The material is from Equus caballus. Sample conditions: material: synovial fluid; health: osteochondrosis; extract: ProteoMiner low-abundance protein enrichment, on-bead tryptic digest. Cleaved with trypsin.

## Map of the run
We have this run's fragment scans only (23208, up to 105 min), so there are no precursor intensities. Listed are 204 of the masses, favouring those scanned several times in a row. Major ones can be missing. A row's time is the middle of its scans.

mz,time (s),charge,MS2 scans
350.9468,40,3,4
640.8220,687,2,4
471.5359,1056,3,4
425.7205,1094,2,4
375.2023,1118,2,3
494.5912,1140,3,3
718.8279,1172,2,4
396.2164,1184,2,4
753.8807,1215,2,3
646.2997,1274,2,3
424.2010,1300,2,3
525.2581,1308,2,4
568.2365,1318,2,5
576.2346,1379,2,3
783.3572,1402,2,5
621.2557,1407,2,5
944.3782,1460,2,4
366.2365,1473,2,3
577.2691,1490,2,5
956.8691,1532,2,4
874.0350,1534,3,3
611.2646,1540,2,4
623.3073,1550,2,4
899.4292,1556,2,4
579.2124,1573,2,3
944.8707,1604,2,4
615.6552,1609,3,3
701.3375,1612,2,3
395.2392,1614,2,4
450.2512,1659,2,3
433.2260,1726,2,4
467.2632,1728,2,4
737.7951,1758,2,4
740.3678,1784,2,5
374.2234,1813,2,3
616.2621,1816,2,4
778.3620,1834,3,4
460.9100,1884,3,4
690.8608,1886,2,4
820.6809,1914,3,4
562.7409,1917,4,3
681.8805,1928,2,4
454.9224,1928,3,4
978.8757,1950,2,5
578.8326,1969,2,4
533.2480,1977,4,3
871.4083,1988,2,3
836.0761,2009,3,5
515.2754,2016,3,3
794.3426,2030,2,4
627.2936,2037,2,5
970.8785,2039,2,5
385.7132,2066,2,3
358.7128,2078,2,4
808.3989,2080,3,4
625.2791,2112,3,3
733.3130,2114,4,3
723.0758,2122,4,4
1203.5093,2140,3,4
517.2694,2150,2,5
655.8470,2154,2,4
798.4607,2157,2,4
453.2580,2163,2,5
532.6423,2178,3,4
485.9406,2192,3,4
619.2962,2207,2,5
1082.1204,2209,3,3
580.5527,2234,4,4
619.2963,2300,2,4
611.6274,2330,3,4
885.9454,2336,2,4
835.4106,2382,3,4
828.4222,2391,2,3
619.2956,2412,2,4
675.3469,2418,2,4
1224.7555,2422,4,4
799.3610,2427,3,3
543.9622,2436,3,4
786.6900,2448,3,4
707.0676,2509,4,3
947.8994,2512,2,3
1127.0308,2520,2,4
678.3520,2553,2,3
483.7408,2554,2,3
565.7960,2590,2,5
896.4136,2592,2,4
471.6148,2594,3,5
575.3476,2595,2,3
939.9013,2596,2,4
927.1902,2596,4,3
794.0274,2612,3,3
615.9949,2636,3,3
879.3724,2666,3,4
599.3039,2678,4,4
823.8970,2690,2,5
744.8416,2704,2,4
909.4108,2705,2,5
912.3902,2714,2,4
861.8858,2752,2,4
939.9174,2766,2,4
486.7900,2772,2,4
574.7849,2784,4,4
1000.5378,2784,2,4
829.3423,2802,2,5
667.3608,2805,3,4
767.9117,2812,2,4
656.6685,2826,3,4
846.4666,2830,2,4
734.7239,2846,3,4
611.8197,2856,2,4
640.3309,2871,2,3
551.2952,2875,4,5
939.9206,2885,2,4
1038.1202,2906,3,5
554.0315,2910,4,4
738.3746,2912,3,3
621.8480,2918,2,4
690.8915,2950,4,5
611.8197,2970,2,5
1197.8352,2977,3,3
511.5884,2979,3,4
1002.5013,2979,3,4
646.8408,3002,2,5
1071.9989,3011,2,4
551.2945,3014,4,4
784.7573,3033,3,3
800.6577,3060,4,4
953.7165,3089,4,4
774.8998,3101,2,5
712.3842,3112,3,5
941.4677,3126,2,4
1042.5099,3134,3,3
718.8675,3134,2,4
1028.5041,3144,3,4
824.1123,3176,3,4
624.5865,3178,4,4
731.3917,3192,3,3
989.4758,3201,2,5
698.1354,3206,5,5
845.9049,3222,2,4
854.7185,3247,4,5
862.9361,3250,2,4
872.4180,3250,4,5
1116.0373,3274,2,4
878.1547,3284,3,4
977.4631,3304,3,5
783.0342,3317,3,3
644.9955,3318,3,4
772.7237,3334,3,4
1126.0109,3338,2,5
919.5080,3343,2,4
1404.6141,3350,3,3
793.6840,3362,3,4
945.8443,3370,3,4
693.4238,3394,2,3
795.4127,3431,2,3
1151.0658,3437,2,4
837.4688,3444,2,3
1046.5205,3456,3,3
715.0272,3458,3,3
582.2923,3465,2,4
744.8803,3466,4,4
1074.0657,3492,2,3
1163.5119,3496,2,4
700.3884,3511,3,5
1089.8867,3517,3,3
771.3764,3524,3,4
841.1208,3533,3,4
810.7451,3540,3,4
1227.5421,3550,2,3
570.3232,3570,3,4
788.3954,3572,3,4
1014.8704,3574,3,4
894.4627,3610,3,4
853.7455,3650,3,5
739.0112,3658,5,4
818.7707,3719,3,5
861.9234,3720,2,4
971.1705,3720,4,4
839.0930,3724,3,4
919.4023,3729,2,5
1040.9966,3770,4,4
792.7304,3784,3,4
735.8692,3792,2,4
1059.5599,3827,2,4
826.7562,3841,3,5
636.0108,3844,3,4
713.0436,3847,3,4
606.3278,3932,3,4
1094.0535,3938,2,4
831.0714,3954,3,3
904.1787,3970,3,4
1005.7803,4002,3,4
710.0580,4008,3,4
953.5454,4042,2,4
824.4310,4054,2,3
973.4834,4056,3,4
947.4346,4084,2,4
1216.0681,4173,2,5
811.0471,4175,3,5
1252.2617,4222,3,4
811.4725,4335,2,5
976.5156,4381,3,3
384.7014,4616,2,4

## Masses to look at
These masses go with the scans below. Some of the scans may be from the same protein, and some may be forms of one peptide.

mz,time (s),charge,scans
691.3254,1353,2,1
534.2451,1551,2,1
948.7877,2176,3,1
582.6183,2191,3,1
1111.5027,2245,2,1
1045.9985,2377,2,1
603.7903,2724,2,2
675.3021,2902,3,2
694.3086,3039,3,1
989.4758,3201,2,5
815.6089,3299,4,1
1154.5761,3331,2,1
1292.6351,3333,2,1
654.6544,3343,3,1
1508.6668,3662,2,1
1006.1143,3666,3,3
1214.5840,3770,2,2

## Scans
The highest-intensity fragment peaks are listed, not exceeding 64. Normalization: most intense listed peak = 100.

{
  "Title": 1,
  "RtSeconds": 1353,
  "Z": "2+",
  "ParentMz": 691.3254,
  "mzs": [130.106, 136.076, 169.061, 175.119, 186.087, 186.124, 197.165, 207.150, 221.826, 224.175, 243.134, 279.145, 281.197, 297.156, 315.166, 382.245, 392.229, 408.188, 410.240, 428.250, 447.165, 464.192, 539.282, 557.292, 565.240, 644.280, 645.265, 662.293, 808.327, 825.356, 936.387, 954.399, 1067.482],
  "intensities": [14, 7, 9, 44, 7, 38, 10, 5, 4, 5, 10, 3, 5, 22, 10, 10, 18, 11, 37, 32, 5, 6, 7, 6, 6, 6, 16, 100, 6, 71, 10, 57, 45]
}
Match: EGKLEYPTC[Carbamidomethyl]ER
Match confidence: 99%
Competing matches: -
Assigned peaks: 136.076: imm. Y; 169.061: b2-H2O; 175.119: y1; 186.124: int(GK); 243.134: int(LE); 297.156: b3-H2O; 315.166: b3; 410.240: b4-H2O; 428.250: b4; 447.165: y3-NH3; 464.192: y3; 539.282: b5-H2O; 557.292: b5; 565.240: y4; 644.280: y5-H2O; 645.265: y5-NH3; 662.293: y5; 808.327: y6-NH3; 825.356: y6; 936.387: y7-H2O; 954.399: y7; 1067.482: y8

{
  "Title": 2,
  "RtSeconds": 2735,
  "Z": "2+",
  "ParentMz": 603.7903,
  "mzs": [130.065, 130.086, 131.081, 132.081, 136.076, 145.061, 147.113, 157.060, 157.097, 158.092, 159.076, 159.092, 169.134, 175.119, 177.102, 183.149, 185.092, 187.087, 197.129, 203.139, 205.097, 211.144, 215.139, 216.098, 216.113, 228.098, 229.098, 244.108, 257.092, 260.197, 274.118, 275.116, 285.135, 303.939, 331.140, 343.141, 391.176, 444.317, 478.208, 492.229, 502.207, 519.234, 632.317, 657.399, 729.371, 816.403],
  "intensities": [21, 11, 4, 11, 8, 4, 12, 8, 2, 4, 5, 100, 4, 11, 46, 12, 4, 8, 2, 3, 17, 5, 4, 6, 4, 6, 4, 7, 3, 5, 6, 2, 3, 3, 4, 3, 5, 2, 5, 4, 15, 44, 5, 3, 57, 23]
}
Match: FGWSPIPSC[Carbamidomethyl]R
Match confidence: 99%
Competing matches: -
Assigned peaks: 157.097: int(SP-CO); 158.092: y1-NH3; 159.092: imm. W; 175.119: y1; 177.102: a2; 183.149: int(PI-CO); 185.092: int(SP); 187.087: b2-H2O; 205.097: b2; 211.144: int(PI); 216.113: int(GW-CO); 244.108: int(GW); 274.118: int(WS); 331.140: int(GWS); 391.176: b3; 478.208: b4; 502.207: y4-NH3; 519.234: y4; 632.317: y5; 729.371: y6; 816.403: y7

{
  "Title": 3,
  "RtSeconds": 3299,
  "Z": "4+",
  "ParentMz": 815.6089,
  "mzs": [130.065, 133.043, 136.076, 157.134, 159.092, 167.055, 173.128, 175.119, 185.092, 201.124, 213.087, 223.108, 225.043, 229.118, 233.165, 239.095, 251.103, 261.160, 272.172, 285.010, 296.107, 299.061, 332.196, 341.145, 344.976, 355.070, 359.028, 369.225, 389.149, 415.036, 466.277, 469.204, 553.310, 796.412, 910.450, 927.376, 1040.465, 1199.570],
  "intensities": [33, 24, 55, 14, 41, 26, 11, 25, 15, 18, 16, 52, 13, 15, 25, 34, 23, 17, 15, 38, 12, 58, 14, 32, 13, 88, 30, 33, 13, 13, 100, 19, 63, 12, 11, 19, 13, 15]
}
Match: VEC[Carbamidomethyl]YSGYSLPDQQSLMTC[Carbamidomethyl]TENGWSPPPR
Match confidence: 90%
Competing matches: -
Assigned peaks: 133.043: imm. C(cam); 136.076: imm. Y; 159.092: imm. W; 175.119: y1; 201.124: a2; 229.118: b2; 272.172: y2; 341.145: int(PDQ); 369.225: y3; 389.149: b3; 466.277: y4; 469.204: int(PDQQ); 553.310: y5; 796.412: y7; 910.450: y8

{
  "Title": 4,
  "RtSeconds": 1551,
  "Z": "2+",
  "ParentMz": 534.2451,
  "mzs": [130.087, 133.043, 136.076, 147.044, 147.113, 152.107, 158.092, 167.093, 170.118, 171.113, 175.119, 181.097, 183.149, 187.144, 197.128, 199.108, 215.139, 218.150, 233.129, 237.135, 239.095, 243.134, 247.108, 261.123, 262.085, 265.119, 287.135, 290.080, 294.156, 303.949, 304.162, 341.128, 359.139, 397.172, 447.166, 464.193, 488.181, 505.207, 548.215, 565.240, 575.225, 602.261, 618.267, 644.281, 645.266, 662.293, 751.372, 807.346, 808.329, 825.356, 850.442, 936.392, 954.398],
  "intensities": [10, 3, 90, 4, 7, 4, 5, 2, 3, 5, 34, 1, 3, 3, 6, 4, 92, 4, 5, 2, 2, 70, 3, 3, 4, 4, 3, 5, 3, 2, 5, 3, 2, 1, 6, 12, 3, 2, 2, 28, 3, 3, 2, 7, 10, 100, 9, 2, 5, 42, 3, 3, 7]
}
Against scan 1, this peptide measures about 314.16 Da lighter. The peaks in common include scan 1's y1, y3, y4, y5, y6 and y7. Shifted by that mass: scan 1's b5 to 243.134 (b2 here).
Match: LEYPTC[Carbamidomethyl]ER
Match confidence: 99%
Competing matches: -
Assigned peaks: 133.043: imm. C(cam); 136.076: imm. Y; 158.092: y1-NH3; 171.113: int(PT-CO); 175.119: y1; 181.097: int(PT-H2O); 199.108: int(PT); 215.139: a2; 233.129: int(YP-CO); 243.134: b2; 261.123: int(YP); 262.085: int(TC[Carbamidomethyl]); 287.135: y2-NH3; 290.080: int(C[Carbamidomethyl]E); 304.162: y2; 341.128: int(PTC[Carbamidomethyl]-H2O); 359.139: int(PTC[Carbamidomethyl]); 447.166: y3-NH3; 464.193: y3; 488.181: int(PTC[Carbamidomethyl]E); 548.215: y4-NH3; 565.240: y4; 644.281: y5-H2O; 645.266: y5-NH3; 662.293: y5; 807.346: y6-H2O; 808.329: y6-NH3; 825.356: y6; 936.392: y7-H2O; 954.398: y7

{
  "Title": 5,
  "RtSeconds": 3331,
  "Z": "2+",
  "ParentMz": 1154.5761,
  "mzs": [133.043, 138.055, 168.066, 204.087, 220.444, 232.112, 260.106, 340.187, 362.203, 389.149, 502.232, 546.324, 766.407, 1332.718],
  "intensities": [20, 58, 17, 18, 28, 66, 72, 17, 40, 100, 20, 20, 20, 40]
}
Match: C[Carbamidomethyl]VEISC[Carbamidomethyl]QVPEILNGYAISQK
Match confidence: 90%
Competing matches: -
Assigned peaks: 133.043: a1; 232.112: a2; 260.106: b2; 340.187: int(PEI); 362.203: y3; 389.149: b3; 502.232: b4; 546.324: y5; 766.407: y7; 1332.718: y12

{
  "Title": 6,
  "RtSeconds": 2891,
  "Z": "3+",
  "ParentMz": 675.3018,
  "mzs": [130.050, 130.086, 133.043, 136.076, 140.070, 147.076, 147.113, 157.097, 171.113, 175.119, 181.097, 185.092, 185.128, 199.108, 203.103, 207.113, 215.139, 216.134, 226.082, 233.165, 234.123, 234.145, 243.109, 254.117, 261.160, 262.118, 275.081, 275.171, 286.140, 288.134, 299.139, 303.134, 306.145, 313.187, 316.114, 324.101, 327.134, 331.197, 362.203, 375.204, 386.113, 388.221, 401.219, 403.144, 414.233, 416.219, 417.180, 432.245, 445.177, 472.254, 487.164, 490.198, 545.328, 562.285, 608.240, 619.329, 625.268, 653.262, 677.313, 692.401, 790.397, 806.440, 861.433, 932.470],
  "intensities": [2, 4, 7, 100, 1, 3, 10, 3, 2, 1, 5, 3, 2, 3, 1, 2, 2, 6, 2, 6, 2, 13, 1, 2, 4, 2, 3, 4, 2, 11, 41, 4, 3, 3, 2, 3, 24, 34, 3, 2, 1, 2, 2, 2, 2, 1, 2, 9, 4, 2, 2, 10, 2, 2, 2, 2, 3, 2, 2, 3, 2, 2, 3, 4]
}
Match: YYYYYC[Carbamidomethyl]NQNFLTPSK
Match confidence: 99%
Competing matches: -
Assigned peaks: 130.086: y1-NH3; 133.043: imm. C(cam); 136.076: imm. Y; 147.113: y1; 157.097: y3-H2O²⁺; 171.113: int(TP-CO); 181.097: int(TP-H2O); 185.092: int(PS); 199.108: int(TP); 215.139: int(LT); 216.134: y2-H2O; 233.165: int(FL-CO); 234.123: int(NF-CO); 234.145: y2; 243.109: int(NQ); 261.160: int(FL); 262.118: int(NF); 275.081: int(C[Carbamidomethyl]N); 286.140: int(TPS); 299.139: a2; 313.187: y3-H2O; 324.101: int(YC[Carbamidomethyl]); 327.134: b2; 331.197: y3; 375.204: int(NFL); 414.233: y4-H2O; 432.245: y4; 487.164: int(YYC[Carbamidomethyl]); 490.198: b3; 545.328: y5; 625.268: a4; 653.262: b4; 677.313: y11-H2O²⁺; 692.401: y6; 806.440: y7

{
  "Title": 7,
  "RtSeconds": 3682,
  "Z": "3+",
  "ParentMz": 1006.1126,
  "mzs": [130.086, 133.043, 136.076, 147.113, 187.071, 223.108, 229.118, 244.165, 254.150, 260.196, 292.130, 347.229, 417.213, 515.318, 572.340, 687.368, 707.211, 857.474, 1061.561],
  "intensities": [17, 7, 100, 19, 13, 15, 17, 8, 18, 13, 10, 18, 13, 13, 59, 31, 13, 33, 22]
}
Match: LDSYQYGEEVMYSC[Carbamidomethyl]TEGFGIDGPASIK
Match confidence: 90%
Competing matches: -
Assigned peaks: 130.086: y1-NH3; 133.043: imm. C(cam); 136.076: imm. Y; 147.113: y1; 187.071: int(GE); 229.118: b2; 260.196: y2; 292.130: int(YQ); 347.229: y3; 515.318: y5; 572.340: y6; 687.368: y7; 857.474: y9; 1061.561: y11

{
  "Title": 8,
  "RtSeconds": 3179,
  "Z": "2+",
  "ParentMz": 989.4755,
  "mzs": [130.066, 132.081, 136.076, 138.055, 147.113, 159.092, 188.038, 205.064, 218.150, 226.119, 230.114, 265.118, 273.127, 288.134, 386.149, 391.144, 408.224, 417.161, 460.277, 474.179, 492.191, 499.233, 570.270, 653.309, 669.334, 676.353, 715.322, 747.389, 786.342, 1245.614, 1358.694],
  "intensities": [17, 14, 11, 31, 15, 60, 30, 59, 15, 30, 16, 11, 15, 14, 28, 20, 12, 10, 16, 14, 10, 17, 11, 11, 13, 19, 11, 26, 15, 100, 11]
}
Match: GM[Oxidation]WTQLPQC[Carbamidomethyl]IATDELAK
Match confidence: 99%
Competing matches: -
Assigned peaks: 147.113: y1; 159.092: imm. W; 205.064: b2; 218.150: y2; 226.119: int(PQ); 230.114: int(TQ); 288.134: int(WT); 386.149: int(PQC[Carbamidomethyl]); 391.144: b3; 417.161: int(ATDE); 460.277: y4; 474.179: b4-H2O; 492.191: b4; 499.233: int(LPQC[Carbamidomethyl]); 570.270: int(PQC[Carbamidomethyl]IA); 669.334: b6-CH4SO; 676.353: y6; 715.322: b6-H2O; 747.389: y7; 1245.614: y11; 1358.694: y12

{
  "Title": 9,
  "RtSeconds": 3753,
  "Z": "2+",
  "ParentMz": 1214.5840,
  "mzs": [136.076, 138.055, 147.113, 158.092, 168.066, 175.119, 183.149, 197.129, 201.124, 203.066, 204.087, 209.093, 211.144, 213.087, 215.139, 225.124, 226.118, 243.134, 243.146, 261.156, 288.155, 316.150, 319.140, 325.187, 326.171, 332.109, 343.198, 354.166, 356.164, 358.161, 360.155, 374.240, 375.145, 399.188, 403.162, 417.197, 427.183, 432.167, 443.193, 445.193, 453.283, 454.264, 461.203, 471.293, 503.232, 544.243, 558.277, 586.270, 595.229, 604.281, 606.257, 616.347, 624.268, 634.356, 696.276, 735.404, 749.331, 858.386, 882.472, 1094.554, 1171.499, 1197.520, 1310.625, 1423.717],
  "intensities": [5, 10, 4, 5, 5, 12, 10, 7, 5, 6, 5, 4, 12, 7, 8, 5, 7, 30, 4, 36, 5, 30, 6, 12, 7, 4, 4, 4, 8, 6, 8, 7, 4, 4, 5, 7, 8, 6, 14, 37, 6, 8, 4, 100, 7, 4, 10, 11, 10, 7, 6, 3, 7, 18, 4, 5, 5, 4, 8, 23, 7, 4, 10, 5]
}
Match: SDIEIENGFISEPDFTYPLNK
Match confidence: 99%
Competing matches: -
Assigned peaks: 136.076: imm. Y; 147.113: y1; 183.149: int(PL-CO); 201.124: int(IS); 203.066: b2; 211.144: int(PL); 213.087: int(PD); 215.139: int(IE-CO); 225.124: int(IE-H2O); 243.134: int(IE); 243.146: y2-H2O; 261.156: y2; 288.155: a3; 316.150: b3; 319.140: int(NGF); 325.187: int(PLN); 358.161: int(DIE); 360.155: int(PDF); 374.240: y3; 417.197: a4; 427.183: b4-H2O; 445.193: b4; 453.283: y4-H2O; 454.264: y4-NH3; 461.203: int(PDFT); 471.293: y4; 558.277: b5; 624.268: int(PDFTY); 634.356: y5; 735.404: y6; 858.386: b8; 882.472: y7; 1094.554: y9; 1310.625: y11; 1423.717: y12

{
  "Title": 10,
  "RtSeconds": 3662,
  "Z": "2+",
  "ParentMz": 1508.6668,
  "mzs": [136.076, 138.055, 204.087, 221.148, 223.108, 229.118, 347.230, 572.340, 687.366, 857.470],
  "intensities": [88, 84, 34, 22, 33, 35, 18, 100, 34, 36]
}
The same neutral mass as scan 7, in a different charge state and at about the same time. Recurring here: that scan's b2, y3, y6, y7 and y9.
Match: LDSYQYGEEVMYSC[Carbamidomethyl]TEGFGIDGPASIK
Match confidence: 60%
Competing matches: -
Assigned peaks: 136.076: imm. Y; 229.118: b2; 347.230: y3; 572.340: y6; 687.366: y7; 857.470: y9

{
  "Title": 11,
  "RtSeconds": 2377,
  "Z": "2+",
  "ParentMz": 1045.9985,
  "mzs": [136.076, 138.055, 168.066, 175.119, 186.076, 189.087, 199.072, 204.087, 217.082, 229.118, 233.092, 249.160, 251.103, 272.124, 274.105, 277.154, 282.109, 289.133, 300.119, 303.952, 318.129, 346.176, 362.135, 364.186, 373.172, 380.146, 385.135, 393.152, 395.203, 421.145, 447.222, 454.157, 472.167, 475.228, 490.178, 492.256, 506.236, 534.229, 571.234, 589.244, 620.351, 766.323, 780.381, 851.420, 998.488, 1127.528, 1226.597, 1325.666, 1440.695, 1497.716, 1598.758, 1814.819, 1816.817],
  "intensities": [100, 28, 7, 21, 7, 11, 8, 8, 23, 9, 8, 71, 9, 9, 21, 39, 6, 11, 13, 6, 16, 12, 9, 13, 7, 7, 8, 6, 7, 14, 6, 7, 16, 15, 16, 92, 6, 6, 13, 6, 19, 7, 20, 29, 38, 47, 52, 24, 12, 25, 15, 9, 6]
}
Match: LYSETGDVVEFAC[Carbamidomethyl]KPGYR
Match confidence: 99%
Competing matches: -
Assigned peaks: 136.076: imm. Y; 175.119: y1; 189.087: int(SE-CO); 199.072: int(SE-H2O); 217.082: int(SE); 229.118: int(VE); 233.092: int(YS-H2O); 249.160: a2; 251.103: int(YS); 272.124: int(GDV); 274.105: int(TGD); 277.154: b2; 289.133: int(C[Carbamidomethyl]K); 300.119: int(SET-H2O); 318.129: int(SET); 346.176: b3-H2O; 362.135: int(YSE-H2O); 364.186: b3; 373.172: int(TGDV); 380.146: int(YSE); 395.203: y3; 447.222: int(VEFA); 492.256: y4; 620.351: y5; 766.323: b7; 780.381: y6; 851.420: y7; 998.488: y8; 1127.528: y9; 1226.597: y10; 1325.666: y11; 1440.695: y12; 1497.716: y13; 1598.758: y14

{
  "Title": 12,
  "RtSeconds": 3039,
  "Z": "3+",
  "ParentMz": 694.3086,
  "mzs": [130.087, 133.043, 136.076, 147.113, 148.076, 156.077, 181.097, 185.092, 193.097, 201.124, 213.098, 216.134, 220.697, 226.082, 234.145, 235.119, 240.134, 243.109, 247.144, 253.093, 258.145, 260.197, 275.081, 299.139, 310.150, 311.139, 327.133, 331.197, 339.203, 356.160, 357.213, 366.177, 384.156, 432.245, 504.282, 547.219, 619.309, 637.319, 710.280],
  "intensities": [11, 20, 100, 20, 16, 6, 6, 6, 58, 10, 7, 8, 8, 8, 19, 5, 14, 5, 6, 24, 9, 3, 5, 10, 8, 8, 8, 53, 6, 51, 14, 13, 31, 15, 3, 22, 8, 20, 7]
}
Relative to scan 6, this peptide measures about 57.02 Da heavier. The peaks in common include scan 6's y1, y2, y3 and y4. Shifted by that mass: scan 6's b2 to 384.156, b3 to 547.219, b4 to 710.280.
Match: [Carbamidomethyl]-YYYYYC[Carbamidomethyl]NQNFLTPSK
Match confidence: 70%
Competing matches: -
Assigned peaks: 130.087: y1-NH3; 133.043: imm. C(cam); 136.076: imm. Y; 147.113: y1; 185.092: int(PS); 193.097: a1; 216.134: y2-H2O; 234.145: y2; 243.109: int(NQ); 275.081: int(C[Carbamidomethyl]N); 299.139: int(YY-CO); 327.133: int(YY); 331.197: y3; 356.160: a2; 384.156: b2; 432.245: y4; 547.219: b3; 710.280: b4

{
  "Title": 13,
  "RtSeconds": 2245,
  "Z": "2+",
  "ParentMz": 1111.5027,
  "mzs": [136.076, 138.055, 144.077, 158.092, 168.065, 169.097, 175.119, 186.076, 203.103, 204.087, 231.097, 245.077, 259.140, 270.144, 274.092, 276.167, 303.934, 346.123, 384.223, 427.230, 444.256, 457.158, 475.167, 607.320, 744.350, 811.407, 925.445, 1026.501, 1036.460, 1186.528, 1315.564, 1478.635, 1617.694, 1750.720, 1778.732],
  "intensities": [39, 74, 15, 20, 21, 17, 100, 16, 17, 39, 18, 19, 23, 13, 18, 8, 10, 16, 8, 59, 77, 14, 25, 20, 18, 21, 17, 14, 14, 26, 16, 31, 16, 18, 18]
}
Match: TEDEIRYEC[Carbamidomethyl]TNGFYPATR
Match confidence: 90%
Competing matches: -
Assigned peaks: 136.076: imm. Y; 158.092: y1-NH3; 169.097: int(PA); 175.119: y1; 203.103: a2; 231.097: b2; 245.077: int(ED); 259.140: y2-NH3; 270.144: int(PAT); 276.167: y2; 346.123: b3; 427.230: y4-NH3; 444.256: y4; 457.158: b4-H2O; 475.167: b4; 607.320: y5; 744.350: b6; 811.407: y7; 925.445: y8; 1026.501: y9; 1036.460: b8; 1186.528: y10; 1315.564: y11; 1478.635: y12; 1778.732: b14

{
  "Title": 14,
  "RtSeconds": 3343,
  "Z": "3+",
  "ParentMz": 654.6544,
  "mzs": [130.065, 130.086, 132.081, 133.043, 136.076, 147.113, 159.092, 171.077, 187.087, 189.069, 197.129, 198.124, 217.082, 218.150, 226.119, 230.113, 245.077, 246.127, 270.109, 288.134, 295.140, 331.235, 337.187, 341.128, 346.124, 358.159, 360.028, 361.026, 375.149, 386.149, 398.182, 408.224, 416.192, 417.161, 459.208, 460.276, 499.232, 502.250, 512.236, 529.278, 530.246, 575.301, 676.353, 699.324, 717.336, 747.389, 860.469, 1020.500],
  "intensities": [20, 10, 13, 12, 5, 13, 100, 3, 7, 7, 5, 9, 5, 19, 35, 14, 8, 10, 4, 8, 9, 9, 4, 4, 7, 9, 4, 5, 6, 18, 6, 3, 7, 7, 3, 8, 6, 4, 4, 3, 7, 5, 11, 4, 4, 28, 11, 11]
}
Compared with scan 8, this peptide measures about 16.00 Da lighter. The peaks in common include scan 8's y1, y2, y4, y6 and y7. Shifted by that mass: scan 8's b2 to 189.069, b3 to 375.149.
Match: GMWTQLPQC[Carbamidomethyl]IATDELAK
Match confidence: 99%
Competing matches: -
Assigned peaks: 130.086: y1-NH3; 133.043: imm. C(cam); 147.113: y1; 159.092: imm. W; 189.069: b2; 198.124: int(PQ-CO); 217.082: int(TD); 218.150: y2; 226.119: int(PQ); 230.113: int(TQ); 245.077: int(DE); 288.134: int(WT); 331.235: y3; 346.124: int(TDE); 358.159: int(DEL); 375.149: b3; 386.149: int(PQC[Carbamidomethyl]); 398.182: int(WTQ-H2O); 416.192: int(WTQ); 417.161: int(ATDE); 459.208: int(TDEL); 460.276: y4; 499.232: int(LPQC[Carbamidomethyl]); 529.278: int(WTQL); 575.301: y5; 676.353: y6; 699.324: b6-H2O; 717.336: b6; 747.389: y7; 860.469: y8; 1020.500: y9

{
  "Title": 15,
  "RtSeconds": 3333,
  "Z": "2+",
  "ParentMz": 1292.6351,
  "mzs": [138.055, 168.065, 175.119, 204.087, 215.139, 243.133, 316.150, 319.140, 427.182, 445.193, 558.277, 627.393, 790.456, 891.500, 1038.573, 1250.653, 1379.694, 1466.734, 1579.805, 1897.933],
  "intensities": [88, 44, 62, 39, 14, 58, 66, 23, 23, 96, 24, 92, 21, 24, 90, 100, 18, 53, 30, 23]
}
Compared with scan 9, the neutral mass is about 156.10 Da heavier. Recurring here: that scan's b3, b4 and b5. Moved by the same mass: scan 9's y4 to 627.393 (y5 here), y5 to 790.456 (y6 here), y6 to 891.500 (y7 here), y7 to 1038.573 (y8 here), y9 to 1250.653 (y10 here).
Match: SDIEIENGFISEPDFTYPLNKR
Match confidence: 99%
Competing matches: -
Assigned peaks: 175.119: y1; 215.139: int(IE-CO); 243.133: int(IE); 316.150: b3; 319.140: int(NGF); 427.182: b4-H2O; 445.193: b4; 558.277: b5; 627.393: y5; 790.456: y6; 891.500: y7; 1038.573: y8; 1250.653: y10; 1379.694: y11; 1466.734: y12; 1579.805: y13; 1897.933: y16

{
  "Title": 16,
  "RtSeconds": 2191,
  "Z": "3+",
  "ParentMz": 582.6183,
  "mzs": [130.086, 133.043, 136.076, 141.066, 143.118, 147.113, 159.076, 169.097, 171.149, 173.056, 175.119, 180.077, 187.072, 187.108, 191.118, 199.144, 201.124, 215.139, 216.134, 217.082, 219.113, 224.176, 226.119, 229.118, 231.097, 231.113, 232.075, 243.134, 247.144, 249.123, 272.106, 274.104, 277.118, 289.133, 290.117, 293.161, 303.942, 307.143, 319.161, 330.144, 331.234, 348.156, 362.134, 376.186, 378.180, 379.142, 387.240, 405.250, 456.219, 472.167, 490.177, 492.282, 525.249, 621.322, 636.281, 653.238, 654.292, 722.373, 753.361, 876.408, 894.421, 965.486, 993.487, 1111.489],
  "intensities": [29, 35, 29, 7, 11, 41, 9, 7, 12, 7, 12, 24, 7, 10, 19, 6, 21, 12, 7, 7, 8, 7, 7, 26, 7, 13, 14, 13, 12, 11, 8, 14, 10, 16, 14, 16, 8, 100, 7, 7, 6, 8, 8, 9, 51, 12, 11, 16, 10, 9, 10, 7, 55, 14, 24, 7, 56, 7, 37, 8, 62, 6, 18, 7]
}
Match: KLYSETGDVVEFAC[Carbamidomethyl]K
Match confidence: 99%
Competing matches: -
Assigned peaks: 130.086: y1-NH3; 133.043: imm. C(cam); 136.076: imm. Y; 141.066: int(TG-H2O); 147.113: y1; 159.076: int(TG); 171.149: int(VV-CO); 173.056: int(GD); 191.118: int(FA-CO); 199.144: int(VV); 201.124: int(VE-CO); 217.082: int(SE); 219.113: int(FA); 224.176: b2-H2O; 229.118: int(VE); 231.097: int(ET); 232.075: int(AC[Carbamidomethyl]); 249.123: int(EF-CO); 274.104: int(TGD); 277.118: int(EF); 289.133: y2-H2O; 290.117: y2-NH3; 307.143: y2; 330.144: int(EFA-H2O); 348.156: int(EFA); 376.186: int(VEF); 378.180: y3; 379.142: int(FAC[Carbamidomethyl]); 387.240: b3-H2O; 405.250: b3; 492.282: b4; 525.249: y4; 621.322: b5; 636.281: y5-H2O; 654.292: y5; 722.373: b6; 753.361: y6; 876.408: b8-H2O; 894.421: b8; 993.487: b9

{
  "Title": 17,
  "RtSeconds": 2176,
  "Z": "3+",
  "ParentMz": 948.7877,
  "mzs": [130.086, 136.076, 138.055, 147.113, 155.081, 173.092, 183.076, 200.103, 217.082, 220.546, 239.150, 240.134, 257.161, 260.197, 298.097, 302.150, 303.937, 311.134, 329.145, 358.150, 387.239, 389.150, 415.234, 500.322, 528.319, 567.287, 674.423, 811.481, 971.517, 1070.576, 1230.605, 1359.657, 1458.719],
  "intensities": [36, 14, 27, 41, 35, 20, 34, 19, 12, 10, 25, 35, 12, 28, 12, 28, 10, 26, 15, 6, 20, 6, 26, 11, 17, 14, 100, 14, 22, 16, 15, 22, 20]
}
Match: EAQKQEYGHSEVVEC[Carbamidomethyl]VC[Carbamidomethyl]HPGFLLK
Match confidence: 90%
Competing matches: -
Assigned peaks: 130.086: y1-NH3; 136.076: imm. Y; 147.113: y1; 155.081: int(PG); 173.092: a2; 183.076: b2-H2O; 200.103: int(AQ); 217.082: int(SE); 257.161: int(QK); 260.197: y2; 298.097: int(C[Carbamidomethyl]H); 302.150: int(PGF); 311.134: b3-H2O; 329.145: b3; 358.150: int(YGH); 389.150: int(VEC[Carbamidomethyl]); 415.234: int(PGFL); 528.319: int(PGFLL); 567.287: b5-H2O; 674.423: y6; 811.481: y7; 971.517: y8; 1070.576: y9; 1230.605: y10; 1359.657: y11; 1458.719: y12

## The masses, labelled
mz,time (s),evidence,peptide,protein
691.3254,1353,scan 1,EGKLEYPTC[Carbamidomethyl]ER,CFH
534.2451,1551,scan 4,LEYPTC[Carbamidomethyl]ER,CFH
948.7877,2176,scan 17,EAQKQEYGHSEVVEC[Carbamidomethyl]VC[Carbamidomethyl]HPGFLLK,CFH
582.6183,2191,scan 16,KLYSETGDVVEFAC[Carbamidomethyl]K,CFH
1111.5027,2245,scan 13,TEDEIRYEC[Carbamidomethyl]TNGFYPATR,CFH
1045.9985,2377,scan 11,LYSETGDVVEFAC[Carbamidomethyl]KPGYR,CFH
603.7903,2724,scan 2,FGWSPIPSC[Carbamidomethyl]R,CFH
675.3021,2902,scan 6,YYYYYC[Carbamidomethyl]NQNFLTPSK,CFH
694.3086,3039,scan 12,[Carbamidomethyl]-YYYYYC[Carbamidomethyl]NQNFLTPSK (uncertain),"CFH, if the peptide is right"
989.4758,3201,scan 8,GM[Oxidation]WTQLPQC[Carbamidomethyl]IATDELAK,CFH
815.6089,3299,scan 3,VEC[Carbamidomethyl]YSGYSLPDQQSLMTC[Carbamidomethyl]TENGWSPPPR,CFH
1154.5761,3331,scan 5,C[Carbamidomethyl]VEISC[Carbamidomethyl]QVPEILNGYAISQK,CFH
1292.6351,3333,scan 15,SDIEIENGFISEPDFTYPLNKR,CFH
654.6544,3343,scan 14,GMWTQLPQC[Carbamidomethyl]IATDELAK,CFH
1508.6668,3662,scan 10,LDSYQYGEEVMYSC[Carbamidomethyl]TEGFGIDGPASIK (uncertain),"CFH, if the peptide is right"
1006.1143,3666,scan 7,LDSYQYGEEVMYSC[Carbamidomethyl]TEGFGIDGPASIK,CFH
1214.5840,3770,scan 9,SDIEIENGFISEPDFTYPLNK,CFH

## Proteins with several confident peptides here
- Scans 1, 2, 3, 4, 5, 6, 7, 8, 9, 11, 13, 14, 15, 16 and 17: 14 peptides of Complement factor H (CFH, F7E3H8). These scans cover residues 213-232, 262-271, 294-311, 360-374, 422-449, 459-480, 651-674, 744-760, 960-986, 1143-1161 and 1175-1185 of its 1192 residues. Scans 10 and 12 may belong here too.